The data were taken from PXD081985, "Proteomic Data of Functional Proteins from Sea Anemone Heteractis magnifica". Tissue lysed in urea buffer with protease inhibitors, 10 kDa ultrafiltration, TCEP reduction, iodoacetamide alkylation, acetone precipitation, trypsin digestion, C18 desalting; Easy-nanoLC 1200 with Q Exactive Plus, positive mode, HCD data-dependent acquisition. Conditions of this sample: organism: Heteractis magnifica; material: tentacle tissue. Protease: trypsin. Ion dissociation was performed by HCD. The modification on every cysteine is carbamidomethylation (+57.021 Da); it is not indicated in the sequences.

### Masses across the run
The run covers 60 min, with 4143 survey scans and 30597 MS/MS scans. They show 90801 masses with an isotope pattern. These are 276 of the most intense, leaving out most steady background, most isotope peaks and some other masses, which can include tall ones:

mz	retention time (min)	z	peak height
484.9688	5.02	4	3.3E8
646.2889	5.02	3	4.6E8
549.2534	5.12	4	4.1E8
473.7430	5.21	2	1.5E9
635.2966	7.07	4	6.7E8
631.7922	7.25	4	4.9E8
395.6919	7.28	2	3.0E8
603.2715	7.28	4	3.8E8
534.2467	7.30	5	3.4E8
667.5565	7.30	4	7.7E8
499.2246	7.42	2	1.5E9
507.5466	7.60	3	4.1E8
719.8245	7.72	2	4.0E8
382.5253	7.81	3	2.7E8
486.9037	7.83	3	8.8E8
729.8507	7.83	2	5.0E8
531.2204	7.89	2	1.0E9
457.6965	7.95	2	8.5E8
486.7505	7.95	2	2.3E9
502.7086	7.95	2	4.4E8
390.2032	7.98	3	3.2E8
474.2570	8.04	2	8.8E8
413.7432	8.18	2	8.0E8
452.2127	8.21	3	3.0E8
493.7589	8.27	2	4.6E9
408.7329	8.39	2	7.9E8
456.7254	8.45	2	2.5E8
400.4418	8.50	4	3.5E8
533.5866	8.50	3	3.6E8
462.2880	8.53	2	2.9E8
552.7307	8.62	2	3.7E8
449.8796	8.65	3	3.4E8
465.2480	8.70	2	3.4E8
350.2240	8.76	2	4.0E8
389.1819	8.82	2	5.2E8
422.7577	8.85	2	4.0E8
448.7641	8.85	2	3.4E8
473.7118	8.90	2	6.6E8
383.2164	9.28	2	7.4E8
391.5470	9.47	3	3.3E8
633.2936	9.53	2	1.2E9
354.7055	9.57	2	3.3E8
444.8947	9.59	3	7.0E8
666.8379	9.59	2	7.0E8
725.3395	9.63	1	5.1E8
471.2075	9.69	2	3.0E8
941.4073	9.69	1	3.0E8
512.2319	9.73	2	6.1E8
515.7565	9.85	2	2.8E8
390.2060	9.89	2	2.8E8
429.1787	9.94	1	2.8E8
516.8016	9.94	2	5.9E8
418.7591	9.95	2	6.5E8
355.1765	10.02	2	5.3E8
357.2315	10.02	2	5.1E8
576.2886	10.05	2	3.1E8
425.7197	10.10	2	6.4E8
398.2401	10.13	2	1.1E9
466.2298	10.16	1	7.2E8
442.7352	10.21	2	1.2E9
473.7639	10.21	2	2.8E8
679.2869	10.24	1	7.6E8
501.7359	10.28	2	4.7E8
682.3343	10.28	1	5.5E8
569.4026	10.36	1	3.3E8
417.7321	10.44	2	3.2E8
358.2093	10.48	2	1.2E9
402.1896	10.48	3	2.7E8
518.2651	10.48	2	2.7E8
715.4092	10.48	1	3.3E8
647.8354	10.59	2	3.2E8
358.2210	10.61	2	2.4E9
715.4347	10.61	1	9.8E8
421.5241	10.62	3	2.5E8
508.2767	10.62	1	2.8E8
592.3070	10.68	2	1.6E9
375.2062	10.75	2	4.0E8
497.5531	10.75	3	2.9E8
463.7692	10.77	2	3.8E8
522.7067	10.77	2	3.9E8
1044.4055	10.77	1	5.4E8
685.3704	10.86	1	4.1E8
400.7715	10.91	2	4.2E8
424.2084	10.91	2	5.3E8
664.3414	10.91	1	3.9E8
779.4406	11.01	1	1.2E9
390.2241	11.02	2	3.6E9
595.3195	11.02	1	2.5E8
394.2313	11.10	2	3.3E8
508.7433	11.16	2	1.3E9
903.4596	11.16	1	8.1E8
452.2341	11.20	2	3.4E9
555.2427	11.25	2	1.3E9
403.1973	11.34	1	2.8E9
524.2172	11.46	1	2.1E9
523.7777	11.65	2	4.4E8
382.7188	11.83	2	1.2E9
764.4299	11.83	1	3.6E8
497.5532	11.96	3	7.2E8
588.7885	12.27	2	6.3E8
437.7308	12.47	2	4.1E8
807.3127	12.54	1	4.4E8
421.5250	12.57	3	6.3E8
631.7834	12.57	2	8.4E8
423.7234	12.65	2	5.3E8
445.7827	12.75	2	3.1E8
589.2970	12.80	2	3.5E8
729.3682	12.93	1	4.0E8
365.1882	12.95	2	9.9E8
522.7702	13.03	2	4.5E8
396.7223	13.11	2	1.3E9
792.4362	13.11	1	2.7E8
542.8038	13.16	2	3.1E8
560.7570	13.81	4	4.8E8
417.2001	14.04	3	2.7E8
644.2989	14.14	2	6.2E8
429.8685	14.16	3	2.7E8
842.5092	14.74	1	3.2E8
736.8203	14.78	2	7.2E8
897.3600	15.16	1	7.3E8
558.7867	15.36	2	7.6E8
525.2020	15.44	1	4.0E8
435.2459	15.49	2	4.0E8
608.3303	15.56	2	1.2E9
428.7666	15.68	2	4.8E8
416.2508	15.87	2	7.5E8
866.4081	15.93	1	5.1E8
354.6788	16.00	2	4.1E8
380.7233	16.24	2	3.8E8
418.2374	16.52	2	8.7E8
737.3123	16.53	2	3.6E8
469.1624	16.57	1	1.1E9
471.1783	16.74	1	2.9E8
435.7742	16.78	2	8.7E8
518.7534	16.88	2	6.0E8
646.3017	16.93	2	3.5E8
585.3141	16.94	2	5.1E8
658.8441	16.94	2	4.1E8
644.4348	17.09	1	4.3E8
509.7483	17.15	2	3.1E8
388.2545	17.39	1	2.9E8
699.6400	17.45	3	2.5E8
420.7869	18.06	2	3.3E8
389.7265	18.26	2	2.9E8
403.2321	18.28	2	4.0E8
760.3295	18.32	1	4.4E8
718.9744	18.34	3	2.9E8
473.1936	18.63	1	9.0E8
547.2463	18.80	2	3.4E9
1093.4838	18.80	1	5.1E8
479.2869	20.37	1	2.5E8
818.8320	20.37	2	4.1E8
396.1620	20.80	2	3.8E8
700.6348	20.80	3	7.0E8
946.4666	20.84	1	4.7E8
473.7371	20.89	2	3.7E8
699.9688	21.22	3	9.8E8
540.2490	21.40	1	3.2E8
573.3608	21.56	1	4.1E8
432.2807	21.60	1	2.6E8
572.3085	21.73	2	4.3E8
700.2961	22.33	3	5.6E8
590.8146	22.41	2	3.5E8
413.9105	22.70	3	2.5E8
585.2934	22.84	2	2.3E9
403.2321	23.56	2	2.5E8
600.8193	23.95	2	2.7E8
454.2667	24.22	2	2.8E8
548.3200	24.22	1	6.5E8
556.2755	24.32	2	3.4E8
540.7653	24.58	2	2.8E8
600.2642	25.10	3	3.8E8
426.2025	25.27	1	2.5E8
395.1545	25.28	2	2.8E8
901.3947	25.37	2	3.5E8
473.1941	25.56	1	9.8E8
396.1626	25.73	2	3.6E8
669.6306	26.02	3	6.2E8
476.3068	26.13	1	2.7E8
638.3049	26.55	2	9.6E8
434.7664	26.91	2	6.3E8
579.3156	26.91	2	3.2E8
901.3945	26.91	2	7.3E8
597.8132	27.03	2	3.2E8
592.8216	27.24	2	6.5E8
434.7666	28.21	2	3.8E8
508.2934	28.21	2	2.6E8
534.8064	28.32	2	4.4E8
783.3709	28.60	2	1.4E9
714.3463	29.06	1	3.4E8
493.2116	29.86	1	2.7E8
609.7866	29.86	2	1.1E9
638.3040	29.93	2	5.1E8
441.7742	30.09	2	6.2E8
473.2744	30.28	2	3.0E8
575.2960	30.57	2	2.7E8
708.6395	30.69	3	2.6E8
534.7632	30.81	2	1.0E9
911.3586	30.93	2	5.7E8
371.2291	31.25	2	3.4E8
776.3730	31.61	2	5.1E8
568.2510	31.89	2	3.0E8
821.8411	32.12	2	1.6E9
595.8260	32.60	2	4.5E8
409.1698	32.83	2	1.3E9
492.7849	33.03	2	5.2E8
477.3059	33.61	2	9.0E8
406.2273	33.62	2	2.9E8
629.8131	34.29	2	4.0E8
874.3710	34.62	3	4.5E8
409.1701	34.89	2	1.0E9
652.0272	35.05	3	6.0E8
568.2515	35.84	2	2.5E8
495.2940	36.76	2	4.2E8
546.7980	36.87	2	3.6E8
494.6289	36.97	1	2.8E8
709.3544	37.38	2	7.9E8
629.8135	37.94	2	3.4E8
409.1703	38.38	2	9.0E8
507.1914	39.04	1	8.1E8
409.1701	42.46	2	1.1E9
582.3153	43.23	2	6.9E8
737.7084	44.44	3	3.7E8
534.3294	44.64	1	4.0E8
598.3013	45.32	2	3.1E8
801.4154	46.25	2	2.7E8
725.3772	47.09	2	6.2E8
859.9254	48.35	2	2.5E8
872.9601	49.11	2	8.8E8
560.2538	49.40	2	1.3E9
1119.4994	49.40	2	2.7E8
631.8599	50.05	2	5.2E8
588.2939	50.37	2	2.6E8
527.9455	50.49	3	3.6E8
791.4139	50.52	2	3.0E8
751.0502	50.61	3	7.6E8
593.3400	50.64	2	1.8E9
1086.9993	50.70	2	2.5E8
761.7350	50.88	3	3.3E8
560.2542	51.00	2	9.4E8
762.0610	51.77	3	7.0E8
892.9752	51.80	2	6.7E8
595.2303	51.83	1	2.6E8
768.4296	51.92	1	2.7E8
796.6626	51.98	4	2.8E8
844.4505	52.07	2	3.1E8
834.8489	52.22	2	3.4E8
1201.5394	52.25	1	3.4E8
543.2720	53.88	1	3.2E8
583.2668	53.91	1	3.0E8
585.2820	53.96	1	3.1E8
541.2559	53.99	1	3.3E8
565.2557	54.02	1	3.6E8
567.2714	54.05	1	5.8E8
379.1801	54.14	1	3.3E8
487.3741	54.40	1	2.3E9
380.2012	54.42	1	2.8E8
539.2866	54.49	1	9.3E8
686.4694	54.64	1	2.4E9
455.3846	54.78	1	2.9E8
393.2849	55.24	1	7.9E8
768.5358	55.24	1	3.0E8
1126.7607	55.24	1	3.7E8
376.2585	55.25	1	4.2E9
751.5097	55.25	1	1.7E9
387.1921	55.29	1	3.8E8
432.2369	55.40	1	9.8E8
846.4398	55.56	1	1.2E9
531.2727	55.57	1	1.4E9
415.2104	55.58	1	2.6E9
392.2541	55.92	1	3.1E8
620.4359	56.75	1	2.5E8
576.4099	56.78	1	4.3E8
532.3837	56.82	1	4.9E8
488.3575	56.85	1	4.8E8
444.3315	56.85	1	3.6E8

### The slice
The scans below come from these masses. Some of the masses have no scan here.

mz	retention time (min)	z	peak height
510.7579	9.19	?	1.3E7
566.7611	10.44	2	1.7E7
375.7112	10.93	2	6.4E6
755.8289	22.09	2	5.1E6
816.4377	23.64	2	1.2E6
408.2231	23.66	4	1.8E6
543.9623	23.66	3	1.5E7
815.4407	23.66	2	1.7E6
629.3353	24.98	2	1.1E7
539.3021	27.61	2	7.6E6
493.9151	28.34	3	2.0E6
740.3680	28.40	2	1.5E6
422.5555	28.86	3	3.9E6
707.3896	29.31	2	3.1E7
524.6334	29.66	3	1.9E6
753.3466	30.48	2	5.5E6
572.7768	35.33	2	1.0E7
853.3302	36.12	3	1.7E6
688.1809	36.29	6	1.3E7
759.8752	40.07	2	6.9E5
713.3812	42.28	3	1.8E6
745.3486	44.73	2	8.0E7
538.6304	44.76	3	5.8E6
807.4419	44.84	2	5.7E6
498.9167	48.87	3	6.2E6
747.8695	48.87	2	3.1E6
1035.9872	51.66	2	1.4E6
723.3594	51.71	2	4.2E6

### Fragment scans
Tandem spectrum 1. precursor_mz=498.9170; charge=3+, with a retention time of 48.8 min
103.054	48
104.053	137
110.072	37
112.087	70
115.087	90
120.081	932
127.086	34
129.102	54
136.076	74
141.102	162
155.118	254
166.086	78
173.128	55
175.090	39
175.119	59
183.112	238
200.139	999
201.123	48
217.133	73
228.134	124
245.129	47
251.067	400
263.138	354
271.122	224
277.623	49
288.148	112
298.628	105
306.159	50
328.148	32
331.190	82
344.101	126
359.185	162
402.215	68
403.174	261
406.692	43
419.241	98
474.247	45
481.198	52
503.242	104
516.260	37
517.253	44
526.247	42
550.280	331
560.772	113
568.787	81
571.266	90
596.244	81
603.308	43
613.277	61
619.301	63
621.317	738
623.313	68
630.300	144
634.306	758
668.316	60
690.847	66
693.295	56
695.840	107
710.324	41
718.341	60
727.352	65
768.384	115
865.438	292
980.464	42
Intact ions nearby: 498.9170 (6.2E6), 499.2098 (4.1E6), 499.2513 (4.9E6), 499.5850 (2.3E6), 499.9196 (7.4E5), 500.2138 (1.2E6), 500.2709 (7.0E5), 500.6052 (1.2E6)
Ranking:
#1 NIMRDPFAMRPF (0.99)
What each peak is: y1 166.086; y2 263.138; y3 419.241; y4 550.280; y5 621.317; y6 768.384; y7 865.438; y8 980.464; y9^2 568.787; y10^2 634.306; y11^2 690.847; b2 228.134; b5 630.300; b6 727.352; y2-H2O 245.129; y3-NH3 402.215; b5-NH3 613.277; b6-NH3 710.324; a2 200.139; int MR 288.148; int AMR 359.185; int MRD 403.174; int IMRD 516.260; int PFAMR 603.308; immonium M 104.053; immonium R-NH3 112.087; immonium F 120.081

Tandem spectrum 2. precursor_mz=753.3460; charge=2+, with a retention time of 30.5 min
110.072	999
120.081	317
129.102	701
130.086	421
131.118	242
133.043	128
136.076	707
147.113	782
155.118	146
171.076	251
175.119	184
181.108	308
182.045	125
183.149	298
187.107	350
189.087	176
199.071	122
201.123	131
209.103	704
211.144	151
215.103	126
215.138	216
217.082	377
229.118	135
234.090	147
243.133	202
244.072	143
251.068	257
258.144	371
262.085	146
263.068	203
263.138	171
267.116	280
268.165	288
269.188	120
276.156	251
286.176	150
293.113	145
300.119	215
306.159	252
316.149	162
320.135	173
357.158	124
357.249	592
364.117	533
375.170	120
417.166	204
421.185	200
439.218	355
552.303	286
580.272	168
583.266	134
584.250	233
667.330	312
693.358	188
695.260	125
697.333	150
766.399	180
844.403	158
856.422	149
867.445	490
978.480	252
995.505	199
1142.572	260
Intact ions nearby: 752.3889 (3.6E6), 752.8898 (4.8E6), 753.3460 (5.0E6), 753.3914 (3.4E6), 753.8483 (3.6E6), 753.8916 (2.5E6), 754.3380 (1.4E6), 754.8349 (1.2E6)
Ranking: no confident match

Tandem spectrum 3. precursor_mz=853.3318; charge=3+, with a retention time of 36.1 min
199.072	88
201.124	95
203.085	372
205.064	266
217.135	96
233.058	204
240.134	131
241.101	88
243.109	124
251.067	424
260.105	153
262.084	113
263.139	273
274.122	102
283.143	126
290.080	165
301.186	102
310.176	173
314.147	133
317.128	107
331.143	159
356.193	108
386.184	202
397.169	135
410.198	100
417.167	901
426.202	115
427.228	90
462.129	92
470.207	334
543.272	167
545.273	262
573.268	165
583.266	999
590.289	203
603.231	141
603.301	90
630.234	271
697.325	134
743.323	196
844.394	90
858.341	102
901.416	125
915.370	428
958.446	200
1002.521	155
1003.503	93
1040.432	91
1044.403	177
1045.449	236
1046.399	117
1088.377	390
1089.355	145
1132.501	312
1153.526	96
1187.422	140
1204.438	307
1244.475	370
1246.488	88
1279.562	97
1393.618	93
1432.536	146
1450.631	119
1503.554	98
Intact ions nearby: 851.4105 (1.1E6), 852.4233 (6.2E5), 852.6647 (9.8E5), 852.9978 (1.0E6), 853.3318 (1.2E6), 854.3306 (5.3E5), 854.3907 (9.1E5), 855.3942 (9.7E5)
Ranking:
#1 CAEDMKAMAGMGVCEGDLCCYK with an M+2 precursor (0.90)
What each peak is: y2 310.176; y3 470.207; y4 630.234; y5 743.323; y6 858.341; y7 915.370; y8 1044.403; y9 1204.438; y9-NH3 1187.422

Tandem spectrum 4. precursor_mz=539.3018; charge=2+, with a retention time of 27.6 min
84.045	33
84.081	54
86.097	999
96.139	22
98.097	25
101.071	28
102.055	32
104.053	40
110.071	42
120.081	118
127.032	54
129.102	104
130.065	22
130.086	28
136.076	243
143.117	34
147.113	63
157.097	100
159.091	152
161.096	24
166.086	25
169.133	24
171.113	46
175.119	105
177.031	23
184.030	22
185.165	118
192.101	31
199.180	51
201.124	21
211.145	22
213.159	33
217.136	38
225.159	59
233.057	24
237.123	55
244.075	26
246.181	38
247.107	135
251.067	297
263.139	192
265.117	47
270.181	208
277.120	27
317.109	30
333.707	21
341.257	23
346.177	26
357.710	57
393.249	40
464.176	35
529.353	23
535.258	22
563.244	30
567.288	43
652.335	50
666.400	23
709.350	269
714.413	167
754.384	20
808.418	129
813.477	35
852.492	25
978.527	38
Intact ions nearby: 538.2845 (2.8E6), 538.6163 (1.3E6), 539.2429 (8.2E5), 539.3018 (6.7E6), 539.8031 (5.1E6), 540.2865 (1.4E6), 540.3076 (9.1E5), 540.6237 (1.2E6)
Ranking:
#1 VGLVGGSDFVK (0.99)
What each peak is: y1 147.113; y2 246.181; y3 393.249; y6 652.335; y7 709.350; y8 808.418; y10 978.527; b2 157.097; b3 270.181; y1-NH3 130.086; y7-H2O^2 346.177; a2 129.102; int GL-CO 143.117; int GL 171.113; int LV-CO 185.165; int LV 213.159; int GGSD 317.109; immonium K-NH3 84.081; immonium L/I 86.097; immonium F 120.081

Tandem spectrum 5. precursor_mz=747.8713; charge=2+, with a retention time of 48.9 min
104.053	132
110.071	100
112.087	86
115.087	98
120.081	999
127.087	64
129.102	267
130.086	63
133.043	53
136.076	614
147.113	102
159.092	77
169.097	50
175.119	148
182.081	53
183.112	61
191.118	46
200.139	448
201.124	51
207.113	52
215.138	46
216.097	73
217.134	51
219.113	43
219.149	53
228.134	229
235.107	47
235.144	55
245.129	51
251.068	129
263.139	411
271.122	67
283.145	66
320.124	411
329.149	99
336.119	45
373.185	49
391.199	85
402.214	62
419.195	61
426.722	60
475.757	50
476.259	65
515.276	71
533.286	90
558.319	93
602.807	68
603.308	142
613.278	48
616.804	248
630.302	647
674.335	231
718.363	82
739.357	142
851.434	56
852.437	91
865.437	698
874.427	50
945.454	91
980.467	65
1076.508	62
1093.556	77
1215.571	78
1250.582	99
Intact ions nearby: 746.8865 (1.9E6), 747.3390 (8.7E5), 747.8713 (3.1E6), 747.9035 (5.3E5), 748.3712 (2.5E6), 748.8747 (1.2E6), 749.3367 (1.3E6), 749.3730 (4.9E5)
Same neutral mass as scan 1, at another charge and at about the same time. Shared peaks include that scan's b2, b5, y2, y7 and y8.
Ranking:
#1 NIMRDPFAMRPF (0.99)
What each peak is: y2 263.139; y7 865.437; y8 980.467; b2 228.134; b4 515.276; b5 630.302; b7 874.427; b8 945.454; b9 1076.508; b10^2 616.804; y2-H2O 245.129; y3-NH3 402.214; y10-NH3 1250.582; b5-NH3 613.278; b10-NH3 1215.571; a2 200.139; p-NH3^2 739.357; int FA-CO 191.118; int FA 219.113; int PFAMR 603.308; immonium M 104.053; immonium R-NH3 112.087; immonium F 120.081

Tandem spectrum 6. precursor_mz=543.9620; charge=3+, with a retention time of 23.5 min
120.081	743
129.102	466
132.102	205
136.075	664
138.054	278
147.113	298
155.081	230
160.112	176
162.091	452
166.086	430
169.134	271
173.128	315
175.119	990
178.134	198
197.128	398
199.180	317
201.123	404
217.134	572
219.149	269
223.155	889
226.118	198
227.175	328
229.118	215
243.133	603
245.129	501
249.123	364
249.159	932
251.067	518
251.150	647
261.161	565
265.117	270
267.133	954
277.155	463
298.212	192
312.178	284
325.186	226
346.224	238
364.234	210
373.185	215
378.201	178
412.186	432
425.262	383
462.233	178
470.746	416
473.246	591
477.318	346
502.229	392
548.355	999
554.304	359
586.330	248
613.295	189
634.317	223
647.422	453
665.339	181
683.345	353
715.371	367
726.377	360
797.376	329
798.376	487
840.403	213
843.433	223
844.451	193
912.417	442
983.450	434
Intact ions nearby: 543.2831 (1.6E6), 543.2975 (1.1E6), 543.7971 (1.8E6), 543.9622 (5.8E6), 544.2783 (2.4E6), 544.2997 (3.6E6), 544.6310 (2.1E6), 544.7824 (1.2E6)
Ranking:
#1 HILLAVANDEELHR (0.99)
What each peak is: y1 175.119; y2 312.178; y3 425.262; y4 554.304; y5 683.345; y6 798.376; y7 912.417; y8 983.450; b2 251.150; b3 364.234; b4 477.318; b5 548.355; b6 647.422; y5-H2O 665.339; b3-H2O 346.224; a2 223.155; int LLA 298.212

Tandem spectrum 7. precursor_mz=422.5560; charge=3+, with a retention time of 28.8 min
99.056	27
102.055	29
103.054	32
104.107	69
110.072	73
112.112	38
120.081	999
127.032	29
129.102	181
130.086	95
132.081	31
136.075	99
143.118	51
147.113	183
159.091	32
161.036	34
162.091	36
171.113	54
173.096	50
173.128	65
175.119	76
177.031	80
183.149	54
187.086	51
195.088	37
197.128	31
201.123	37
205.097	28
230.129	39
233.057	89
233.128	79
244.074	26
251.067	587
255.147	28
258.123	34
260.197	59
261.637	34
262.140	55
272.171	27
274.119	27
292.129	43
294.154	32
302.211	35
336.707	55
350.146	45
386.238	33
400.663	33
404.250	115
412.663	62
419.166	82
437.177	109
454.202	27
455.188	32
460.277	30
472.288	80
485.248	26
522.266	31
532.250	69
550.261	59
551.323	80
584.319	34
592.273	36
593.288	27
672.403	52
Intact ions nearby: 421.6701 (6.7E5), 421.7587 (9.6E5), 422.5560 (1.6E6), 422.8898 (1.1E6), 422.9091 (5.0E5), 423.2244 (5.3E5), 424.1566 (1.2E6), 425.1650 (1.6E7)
Ranking:
#1 ETHSIFFGSLK (0.99)
What each peak is: y1 147.113; y2 260.197; y4 404.250; y5 551.323; b4 455.188; y1-H2O 129.102; y1-NH3 130.086; y4-H2O 386.238; b3-H2O 350.146; b4-H2O 437.177; b5-H2O 550.261; a1 102.055; int FGS-H2O 274.119; int FGS 292.129; int HSIF 485.248; immonium H 110.072; immonium F 120.081

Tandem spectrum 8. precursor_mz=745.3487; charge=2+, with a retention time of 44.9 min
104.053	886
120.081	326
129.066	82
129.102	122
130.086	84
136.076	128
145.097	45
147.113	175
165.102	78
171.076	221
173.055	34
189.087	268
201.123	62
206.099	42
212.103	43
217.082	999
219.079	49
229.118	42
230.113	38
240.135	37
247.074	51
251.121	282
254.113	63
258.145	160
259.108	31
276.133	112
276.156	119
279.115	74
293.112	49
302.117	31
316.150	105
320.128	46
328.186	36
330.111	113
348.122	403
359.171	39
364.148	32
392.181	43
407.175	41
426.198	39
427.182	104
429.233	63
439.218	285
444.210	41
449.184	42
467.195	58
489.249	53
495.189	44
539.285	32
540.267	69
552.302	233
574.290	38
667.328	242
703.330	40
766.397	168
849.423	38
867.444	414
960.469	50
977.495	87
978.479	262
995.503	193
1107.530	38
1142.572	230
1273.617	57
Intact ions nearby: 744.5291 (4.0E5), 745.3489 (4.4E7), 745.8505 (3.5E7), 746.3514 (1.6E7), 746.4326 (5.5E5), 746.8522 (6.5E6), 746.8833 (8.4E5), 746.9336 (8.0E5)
Ranking: no reliable match

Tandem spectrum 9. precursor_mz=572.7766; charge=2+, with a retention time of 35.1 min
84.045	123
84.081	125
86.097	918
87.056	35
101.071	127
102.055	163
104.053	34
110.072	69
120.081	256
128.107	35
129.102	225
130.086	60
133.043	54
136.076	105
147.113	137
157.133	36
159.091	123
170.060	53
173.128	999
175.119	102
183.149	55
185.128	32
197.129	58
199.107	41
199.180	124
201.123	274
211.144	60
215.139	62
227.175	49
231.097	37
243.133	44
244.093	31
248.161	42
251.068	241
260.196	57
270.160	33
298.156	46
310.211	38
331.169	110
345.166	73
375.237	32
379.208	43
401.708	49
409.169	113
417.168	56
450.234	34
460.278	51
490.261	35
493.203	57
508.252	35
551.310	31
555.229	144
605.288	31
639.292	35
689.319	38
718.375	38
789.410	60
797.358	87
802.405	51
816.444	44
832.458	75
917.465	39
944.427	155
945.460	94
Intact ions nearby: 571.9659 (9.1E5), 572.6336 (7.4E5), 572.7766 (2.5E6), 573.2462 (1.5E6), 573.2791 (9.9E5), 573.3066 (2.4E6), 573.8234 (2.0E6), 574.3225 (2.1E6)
Ranking:
#1 TVFGTMEFGR (0.99)
What each peak is: y1 175.119; y3 379.208; y4 508.252; y5 639.292; y7 797.358; y8 944.427; b2 201.123; a2 173.128; immonium E-H2O 84.045; immonium E 102.055; immonium M 104.053; immonium F 120.081

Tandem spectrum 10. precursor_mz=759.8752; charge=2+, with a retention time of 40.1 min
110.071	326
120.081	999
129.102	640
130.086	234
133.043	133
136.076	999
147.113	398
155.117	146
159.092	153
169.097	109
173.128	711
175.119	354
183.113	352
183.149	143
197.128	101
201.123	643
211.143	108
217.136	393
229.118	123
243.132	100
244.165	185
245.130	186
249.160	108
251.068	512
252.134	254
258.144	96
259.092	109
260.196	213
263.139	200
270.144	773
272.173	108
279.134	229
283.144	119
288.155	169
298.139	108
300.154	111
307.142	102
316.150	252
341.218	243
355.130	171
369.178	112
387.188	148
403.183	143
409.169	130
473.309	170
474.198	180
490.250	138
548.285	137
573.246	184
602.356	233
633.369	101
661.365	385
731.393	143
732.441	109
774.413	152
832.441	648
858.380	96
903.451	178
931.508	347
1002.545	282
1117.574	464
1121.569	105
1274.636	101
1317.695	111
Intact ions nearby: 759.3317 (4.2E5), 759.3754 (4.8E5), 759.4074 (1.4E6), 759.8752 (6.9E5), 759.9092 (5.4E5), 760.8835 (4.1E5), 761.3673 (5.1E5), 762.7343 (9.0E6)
Ranking:
#1 MIEELEGDNSILR (0.60)
#2 another sequence or form (0.40)
What each peak is: y1 175.119; y5 602.356; y7 774.413; y8 903.451; y11 1274.636; b2 245.130; a2 217.136

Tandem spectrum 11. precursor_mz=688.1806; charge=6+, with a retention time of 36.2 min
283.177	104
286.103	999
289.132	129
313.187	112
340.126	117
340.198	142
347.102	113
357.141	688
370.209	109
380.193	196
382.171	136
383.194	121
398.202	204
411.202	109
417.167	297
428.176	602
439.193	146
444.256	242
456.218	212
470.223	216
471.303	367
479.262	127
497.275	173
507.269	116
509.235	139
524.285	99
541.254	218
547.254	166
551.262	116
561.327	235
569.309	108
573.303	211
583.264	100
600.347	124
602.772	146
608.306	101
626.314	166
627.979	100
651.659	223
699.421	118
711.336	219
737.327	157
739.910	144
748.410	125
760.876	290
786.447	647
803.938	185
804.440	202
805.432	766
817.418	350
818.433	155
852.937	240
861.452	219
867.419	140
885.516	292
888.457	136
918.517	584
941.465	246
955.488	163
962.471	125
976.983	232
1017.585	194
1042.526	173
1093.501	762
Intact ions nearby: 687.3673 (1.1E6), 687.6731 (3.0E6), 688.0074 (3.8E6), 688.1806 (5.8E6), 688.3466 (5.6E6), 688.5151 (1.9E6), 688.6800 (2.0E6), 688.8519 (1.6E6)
Ranking:
#1 VSGPGVEPSGVEPNKPTYFNIACDGAGKGDVHVSVEPAKR with an M+2 precursor (0.80)
#2 another sequence or form (0.20)
What each peak is: y4 471.303; y5 600.347; y6 699.421; y7 786.447; y8 885.516; y10^2 561.327; y14^2 739.910; y16^2 803.938; y17^2 861.452; y18^2 941.465; y18^3 627.979; y19^2 976.983; y19^3 651.659; b5 398.202; b6 497.275; b7 626.314; b10 867.419; y17-NH3^2 852.937; b5-H2O 380.193; b6-H2O 479.262; b7-H2O 608.306; a5 370.209; int PNK 340.198; int ACD 347.102; int PGVE 383.194; int PSGVE 470.223; y16^2 iso1 804.440

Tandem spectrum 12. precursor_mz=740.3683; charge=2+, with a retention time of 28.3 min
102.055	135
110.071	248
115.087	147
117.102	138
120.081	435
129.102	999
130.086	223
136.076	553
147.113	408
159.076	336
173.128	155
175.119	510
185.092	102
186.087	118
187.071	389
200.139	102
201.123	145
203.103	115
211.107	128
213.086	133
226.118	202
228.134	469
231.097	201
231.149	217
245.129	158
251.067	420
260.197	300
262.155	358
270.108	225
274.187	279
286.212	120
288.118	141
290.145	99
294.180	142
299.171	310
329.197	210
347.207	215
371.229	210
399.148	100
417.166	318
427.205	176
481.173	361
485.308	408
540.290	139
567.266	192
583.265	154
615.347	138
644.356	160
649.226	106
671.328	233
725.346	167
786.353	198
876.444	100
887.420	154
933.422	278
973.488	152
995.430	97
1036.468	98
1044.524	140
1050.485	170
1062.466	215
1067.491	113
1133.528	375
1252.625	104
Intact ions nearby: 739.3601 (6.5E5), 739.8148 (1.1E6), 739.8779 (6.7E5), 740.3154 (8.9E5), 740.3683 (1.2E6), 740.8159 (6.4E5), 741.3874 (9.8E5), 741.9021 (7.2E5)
Ranking:
#1 KAFPCFDEPQLK (0.99)
What each peak is: y1 147.113; y2 260.197; y4 485.308; y7 876.444; y8 1036.468; y9 1133.528; y9^2 567.266; b2 200.139; b3 347.207; b8 995.430; y1-H2O 129.102; y1-NH3 130.086; y3-NH3 371.229; b3-H2O 329.197; int PCFDE 649.226; immonium E 102.055; immonium F 120.081

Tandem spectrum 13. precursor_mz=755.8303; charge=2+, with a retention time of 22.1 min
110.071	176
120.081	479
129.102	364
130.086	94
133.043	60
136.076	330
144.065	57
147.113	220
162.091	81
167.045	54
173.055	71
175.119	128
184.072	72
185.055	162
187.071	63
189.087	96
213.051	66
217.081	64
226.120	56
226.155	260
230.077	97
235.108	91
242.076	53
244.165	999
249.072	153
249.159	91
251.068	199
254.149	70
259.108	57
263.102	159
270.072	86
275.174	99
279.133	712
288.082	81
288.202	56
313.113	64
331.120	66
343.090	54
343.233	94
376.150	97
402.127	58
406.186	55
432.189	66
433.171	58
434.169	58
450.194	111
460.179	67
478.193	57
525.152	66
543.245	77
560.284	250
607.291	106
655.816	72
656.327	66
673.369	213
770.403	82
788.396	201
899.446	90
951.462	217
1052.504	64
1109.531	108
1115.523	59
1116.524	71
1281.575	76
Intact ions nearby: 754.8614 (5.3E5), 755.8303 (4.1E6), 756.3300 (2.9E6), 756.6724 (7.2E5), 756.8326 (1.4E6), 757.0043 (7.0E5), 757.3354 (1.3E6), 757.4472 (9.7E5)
Ranking:
#1 DNGDGTYDIGCVPK (0.99)
What each peak is: y1 147.113; y2 244.165; y3 343.233; y5 560.284; y6 673.369; y7 788.396; y8 951.462; y9 1052.504; y10 1109.531; y12 1281.575; b2 230.077; b4 402.127; y1-H2O 129.102; y1-NH3 130.086; y2-H2O 226.155; b2-NH3 213.051; b3-NH3 270.072; immonium C(cam) 133.043; immonium Y 136.076

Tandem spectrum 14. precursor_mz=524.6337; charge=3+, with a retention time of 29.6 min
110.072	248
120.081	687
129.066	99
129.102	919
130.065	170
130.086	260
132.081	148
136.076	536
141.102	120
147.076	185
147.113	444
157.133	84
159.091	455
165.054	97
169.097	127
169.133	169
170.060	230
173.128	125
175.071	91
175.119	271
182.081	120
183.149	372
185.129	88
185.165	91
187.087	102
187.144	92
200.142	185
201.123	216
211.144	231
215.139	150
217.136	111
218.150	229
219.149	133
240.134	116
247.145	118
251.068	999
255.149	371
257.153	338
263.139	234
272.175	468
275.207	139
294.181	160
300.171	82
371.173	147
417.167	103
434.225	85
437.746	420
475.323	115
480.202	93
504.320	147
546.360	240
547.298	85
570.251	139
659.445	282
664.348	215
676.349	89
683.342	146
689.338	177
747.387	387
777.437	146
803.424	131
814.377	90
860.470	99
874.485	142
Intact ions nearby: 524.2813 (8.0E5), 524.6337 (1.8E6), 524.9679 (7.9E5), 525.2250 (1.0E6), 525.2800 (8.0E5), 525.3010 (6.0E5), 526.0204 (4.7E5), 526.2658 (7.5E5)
Ranking:
#1 LPAAASGDMVLATVKK (0.99)
What each peak is: y1 147.113; y2 275.207; y4 475.323; y5 546.360; y6 659.445; b2 211.144; b8 683.342; b9 814.377; y1-H2O 129.102; y1-NH3 130.086; a2 183.149

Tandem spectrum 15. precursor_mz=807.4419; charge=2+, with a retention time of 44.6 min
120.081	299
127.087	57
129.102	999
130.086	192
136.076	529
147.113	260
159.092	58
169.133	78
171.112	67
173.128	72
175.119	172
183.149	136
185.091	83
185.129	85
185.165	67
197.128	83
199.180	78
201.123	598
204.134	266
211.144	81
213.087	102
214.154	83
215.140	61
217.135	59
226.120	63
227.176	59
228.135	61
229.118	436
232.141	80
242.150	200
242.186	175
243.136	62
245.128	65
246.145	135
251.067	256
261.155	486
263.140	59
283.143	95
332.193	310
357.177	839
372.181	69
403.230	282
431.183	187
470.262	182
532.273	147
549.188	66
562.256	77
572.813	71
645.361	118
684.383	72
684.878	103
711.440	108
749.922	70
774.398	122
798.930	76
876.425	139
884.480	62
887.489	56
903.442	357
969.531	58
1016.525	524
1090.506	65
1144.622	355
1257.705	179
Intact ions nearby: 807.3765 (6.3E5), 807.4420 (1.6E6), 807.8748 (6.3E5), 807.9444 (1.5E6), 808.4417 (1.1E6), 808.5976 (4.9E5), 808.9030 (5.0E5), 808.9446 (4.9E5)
Ranking:
#1 DLQLKIEELEAAGGK (0.99)
What each peak is: y1 147.113; y2 204.134; y3 261.155; y4 332.193; y5 403.230; y6 532.273; y7 645.361; y8 774.398; y9 903.442; y10 1016.525; y11 1144.622; y11^2 572.813; y12 1257.705; y14^2 749.922; b2 229.118; b3 357.177; b4 470.262; b6 711.440; b8 969.531; y1-H2O 129.102; y1-NH3 130.086; y13-H2O^2 684.383; y13-NH3^2 684.878; a2 201.123; p-NH3^2 798.930; int LQ-CO 214.154; int IE-CO 215.140; int LQ 242.150; int LK 242.186; int IE 243.136

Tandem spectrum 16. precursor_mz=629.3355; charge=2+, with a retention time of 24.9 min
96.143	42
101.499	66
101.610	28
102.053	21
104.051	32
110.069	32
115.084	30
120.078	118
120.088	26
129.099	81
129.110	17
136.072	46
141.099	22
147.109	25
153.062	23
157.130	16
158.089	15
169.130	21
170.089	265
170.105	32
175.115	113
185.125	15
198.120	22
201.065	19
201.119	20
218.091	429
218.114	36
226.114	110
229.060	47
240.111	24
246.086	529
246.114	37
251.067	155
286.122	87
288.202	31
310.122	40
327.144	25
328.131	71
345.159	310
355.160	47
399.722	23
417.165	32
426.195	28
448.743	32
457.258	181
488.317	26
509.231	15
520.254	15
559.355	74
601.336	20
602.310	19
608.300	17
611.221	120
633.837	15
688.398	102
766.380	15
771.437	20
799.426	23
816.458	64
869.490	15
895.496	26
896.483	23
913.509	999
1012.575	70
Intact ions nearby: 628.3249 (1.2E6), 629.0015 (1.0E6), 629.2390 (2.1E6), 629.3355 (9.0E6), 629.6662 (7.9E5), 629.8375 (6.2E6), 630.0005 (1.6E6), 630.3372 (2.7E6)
Ranking:
#1 NMVPQEATVLR (0.99)
What each peak is: y2 288.202; y4 488.317; y5 559.355; y6 688.398; y7 816.458; y8 913.509; y8^2 457.258; y9 1012.575; b3 345.159; y7-NH3 799.426; y8-H2O 895.496; y8-NH3 896.483; y8-NH3^2 448.743; b3-NH3 328.131; int PQE 355.160; int PQEA 426.195; immonium M 104.051

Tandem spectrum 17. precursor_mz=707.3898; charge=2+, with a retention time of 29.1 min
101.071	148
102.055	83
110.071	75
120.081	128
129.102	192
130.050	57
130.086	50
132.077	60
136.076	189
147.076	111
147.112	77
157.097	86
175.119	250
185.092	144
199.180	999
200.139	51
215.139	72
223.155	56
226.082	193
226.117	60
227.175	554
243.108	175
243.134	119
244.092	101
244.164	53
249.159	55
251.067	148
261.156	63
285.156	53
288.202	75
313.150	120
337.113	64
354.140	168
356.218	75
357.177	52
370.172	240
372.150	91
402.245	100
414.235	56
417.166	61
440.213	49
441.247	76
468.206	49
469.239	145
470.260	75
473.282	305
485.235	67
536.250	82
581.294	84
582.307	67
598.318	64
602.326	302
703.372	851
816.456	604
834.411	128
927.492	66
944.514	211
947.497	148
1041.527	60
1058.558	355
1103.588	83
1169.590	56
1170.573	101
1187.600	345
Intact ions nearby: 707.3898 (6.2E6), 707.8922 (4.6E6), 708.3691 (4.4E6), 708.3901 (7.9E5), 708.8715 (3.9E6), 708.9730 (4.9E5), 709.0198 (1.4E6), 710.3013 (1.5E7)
Ranking: unidentified

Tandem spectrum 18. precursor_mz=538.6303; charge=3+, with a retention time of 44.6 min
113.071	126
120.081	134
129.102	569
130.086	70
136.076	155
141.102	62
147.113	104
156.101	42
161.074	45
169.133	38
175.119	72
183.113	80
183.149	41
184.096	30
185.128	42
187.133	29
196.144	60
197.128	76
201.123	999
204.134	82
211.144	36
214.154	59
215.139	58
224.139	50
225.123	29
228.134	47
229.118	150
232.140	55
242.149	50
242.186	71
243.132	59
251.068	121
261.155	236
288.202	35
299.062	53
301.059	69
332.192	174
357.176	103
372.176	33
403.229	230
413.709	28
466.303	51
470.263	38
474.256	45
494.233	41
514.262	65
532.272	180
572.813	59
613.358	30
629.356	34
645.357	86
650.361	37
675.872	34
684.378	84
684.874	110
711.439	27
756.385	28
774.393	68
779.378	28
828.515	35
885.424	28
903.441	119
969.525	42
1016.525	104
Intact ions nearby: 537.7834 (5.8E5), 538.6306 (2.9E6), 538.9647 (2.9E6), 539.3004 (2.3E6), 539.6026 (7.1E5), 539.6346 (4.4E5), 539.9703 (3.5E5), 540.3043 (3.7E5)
The same neutral mass as scan 15, in a different charge state and at about the same time. Recurring here: that scan's y4, y5, y6, y7, y8, y9, y10 and y11^2.
Ranking:
#1 DLQLKIEELEAAGGK (0.99)
What each peak is: y1 147.113; y2 204.134; y3 261.155; y4 332.192; y5 403.229; y6 532.272; y7 645.357; y8 774.393; y9 903.441; y10 1016.525; y11^2 572.813; y12^2 629.356; b2 229.118; b3 357.176; b4 470.263; b6 711.439; b8 969.525; y1-H2O 129.102; y1-NH3 130.086; y6-H2O 514.262; y8-H2O 756.385; y9-H2O 885.424; y13-H2O^2 684.378; y13-NH3^2 684.874; a2 201.123; int LQ-CO 214.154; int IE-CO 215.139; int IE-H2O 225.123; int LQ 242.149; int LK 242.186; int IE 243.132; int IEE 372.176

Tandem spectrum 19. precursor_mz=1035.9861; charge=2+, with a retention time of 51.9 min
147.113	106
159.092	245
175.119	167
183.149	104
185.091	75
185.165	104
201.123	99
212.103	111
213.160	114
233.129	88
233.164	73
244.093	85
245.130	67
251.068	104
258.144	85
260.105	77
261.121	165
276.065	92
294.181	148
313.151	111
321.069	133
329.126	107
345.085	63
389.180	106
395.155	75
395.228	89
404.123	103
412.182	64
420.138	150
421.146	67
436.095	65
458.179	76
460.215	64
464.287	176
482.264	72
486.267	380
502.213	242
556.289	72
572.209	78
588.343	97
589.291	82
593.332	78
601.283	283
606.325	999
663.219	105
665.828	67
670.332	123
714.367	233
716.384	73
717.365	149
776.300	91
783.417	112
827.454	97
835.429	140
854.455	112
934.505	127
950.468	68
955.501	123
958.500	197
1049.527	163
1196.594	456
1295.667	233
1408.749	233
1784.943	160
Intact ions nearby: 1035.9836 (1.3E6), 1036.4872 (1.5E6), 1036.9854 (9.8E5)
Ranking:
#1 GADCCVLVFDVTQPNTFK (0.99)
What each peak is: y1 147.113; y2 294.181; y3 395.228; y5 606.325; y7 835.429; y8 934.505; y9 1049.527; y10 1196.594; y11 1295.667; y12 1408.749; b3 244.093; b4 404.123; b6 663.219; b7 776.300; int PNT 313.151; int CCV 420.138; int DCC 436.095; int PNTF 460.215

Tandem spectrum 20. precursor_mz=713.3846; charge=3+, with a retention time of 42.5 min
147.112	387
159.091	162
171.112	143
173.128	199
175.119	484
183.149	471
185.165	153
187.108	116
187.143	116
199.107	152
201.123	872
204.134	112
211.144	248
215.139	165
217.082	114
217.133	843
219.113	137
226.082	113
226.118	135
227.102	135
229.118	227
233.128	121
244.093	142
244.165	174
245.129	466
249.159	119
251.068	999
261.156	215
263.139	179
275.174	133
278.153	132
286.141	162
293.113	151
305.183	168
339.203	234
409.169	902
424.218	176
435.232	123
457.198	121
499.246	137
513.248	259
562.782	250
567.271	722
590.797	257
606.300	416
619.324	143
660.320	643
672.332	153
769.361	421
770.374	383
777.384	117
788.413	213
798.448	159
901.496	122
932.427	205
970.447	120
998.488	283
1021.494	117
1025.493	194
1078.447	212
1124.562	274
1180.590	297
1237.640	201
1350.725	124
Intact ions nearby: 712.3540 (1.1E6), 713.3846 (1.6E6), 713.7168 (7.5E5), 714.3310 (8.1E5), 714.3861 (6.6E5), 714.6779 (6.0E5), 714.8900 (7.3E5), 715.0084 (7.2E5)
Ranking: unassigned

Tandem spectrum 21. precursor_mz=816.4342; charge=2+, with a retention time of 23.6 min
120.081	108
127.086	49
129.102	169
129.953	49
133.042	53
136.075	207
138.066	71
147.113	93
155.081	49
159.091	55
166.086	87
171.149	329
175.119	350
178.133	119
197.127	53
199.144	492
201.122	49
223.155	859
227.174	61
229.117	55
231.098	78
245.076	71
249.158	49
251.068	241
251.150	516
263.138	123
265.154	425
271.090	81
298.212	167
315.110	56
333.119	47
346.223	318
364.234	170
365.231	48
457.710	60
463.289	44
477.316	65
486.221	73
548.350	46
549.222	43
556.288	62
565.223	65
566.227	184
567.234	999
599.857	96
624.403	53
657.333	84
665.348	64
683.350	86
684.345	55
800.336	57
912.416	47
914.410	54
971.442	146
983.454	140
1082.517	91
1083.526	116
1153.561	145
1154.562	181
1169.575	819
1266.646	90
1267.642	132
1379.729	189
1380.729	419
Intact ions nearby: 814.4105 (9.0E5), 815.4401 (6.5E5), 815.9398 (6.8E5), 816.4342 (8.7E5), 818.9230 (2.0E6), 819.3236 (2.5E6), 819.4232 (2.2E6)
Ranking:
#1 HILLAVANDEELHR with an M+2 precursor (0.90)
What each peak is: y1 175.119; y5 683.350; y7 912.416; y8 983.454; y9 1082.517; y10 1153.561; y11 1266.646; y12 1379.729; b2 251.150; b3 364.234; b4 477.316; b5 548.350; b3-H2O 346.223; a2 223.155; int LLA 298.212; y9 iso1 1083.526; y10 iso1 1154.562; y11 iso1 1267.642; y12 iso1 1380.729

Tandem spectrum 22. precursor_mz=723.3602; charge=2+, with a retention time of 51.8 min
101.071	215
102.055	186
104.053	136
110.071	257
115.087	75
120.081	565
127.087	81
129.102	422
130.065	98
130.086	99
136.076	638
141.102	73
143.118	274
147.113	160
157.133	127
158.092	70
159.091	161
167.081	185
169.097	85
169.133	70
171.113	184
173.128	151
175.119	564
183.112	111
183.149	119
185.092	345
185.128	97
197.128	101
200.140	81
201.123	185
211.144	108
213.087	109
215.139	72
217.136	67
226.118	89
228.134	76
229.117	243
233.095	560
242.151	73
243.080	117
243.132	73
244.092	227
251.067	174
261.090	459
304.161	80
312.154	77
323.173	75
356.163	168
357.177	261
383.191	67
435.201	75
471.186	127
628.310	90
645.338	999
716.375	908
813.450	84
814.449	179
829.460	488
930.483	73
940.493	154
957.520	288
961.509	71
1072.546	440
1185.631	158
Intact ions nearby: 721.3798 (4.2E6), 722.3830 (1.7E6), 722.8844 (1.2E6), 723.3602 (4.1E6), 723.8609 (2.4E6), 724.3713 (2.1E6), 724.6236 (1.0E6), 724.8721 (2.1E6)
Ranking:
#1 EMLDQLAPLMER (0.99)
What each peak is: y1 175.119; y2 304.161; y3 435.201; y5 645.338; y6 716.375; y7 829.460; y8 957.520; y9 1072.546; y10 1185.631; b2 261.090; y1-NH3 158.092; y5-NH3 628.310; y8-NH3 940.493; b2-H2O 243.080; b3-H2O 356.163; b4-H2O 471.186; a1 102.055; a2 233.095; int AP-CO 141.102; int LA-CO 157.133; int AP 169.097; int PL-CO 183.149; int LA 185.128; int LD-CO 201.123; int PL 211.144; int LD 229.117; int QL 242.151; int DQ 244.092; int LDQ 357.177; immonium Q 101.071; immonium M 104.053

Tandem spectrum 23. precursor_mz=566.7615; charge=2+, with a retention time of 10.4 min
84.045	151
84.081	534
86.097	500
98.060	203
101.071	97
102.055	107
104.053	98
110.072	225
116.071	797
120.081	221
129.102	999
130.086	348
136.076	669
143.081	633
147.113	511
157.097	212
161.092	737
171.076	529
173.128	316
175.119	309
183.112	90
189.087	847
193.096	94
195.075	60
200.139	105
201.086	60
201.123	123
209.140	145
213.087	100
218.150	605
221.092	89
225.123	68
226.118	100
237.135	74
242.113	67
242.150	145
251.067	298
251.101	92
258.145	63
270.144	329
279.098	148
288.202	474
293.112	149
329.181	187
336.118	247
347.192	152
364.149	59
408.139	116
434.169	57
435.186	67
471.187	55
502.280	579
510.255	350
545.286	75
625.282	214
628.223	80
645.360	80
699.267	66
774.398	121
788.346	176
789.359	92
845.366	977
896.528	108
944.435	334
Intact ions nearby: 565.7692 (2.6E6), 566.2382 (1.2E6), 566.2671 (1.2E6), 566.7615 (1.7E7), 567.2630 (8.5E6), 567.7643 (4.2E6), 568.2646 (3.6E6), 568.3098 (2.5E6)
Ranking:
#1 STVGYDYEAK (0.99)
What each peak is: y1 147.113; y2 218.150; y3 347.192; y4 510.255; y5 625.282; y6 788.346; y7 845.366; y8 944.435; b2 189.087; y1-H2O 129.102; y1-NH3 130.086; y2-H2O 200.139; y2-NH3 201.123; y3-H2O 329.181; b2-H2O 171.076; b3-H2O 270.144; a2 161.092; int VG 157.097; int GY-CO 193.096; int EA 201.086; int GY 221.092; int YD-CO 251.101; int TVG 258.145; int YD 279.098; int YE 293.112; int GYD 336.118; int YEA 364.149; int DYE 408.139; int VGYD 435.186; immonium E-H2O 84.045; immonium K-NH3 84.081; immonium E 102.055; immonium Y 136.076

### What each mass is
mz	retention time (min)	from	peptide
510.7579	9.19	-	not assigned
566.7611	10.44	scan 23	STVGYDYEAK
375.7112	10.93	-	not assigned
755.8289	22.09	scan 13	DNGDGTYDIGCVPK
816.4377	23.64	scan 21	HILLAVANDEELHR with an M+2 precursor
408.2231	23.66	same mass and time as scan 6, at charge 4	HILLAVANDEELHR
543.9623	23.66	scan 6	HILLAVANDEELHR
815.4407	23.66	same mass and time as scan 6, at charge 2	HILLAVANDEELHR
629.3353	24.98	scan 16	NMVPQEATVLR
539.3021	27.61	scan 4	VGLVGGSDFVK
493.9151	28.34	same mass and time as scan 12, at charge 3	KAFPCFDEPQLK
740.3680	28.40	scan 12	KAFPCFDEPQLK
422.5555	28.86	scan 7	ETHSIFFGSLK
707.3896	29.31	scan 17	not assigned
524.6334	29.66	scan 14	LPAAASGDMVLATVKK
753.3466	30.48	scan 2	not assigned
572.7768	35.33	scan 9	TVFGTMEFGR
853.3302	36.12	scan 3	CAEDMKAMAGMGVCEGDLCCYK with an M+2 precursor
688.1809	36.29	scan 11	VSGPGVEPSGVEPNKPTYFNIACDGAGKGDVHVSVEPAKR with an M+2 precursor (uncertain)
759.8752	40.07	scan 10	MIEELEGDNSILR (uncertain)
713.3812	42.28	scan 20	not assigned
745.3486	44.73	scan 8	not assigned
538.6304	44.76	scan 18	DLQLKIEELEAAGGK
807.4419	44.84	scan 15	DLQLKIEELEAAGGK
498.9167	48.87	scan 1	NIMRDPFAMRPF
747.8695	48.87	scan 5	NIMRDPFAMRPF
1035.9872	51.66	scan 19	GADCCVLVFDVTQPNTFK
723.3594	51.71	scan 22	EMLDQLAPLMER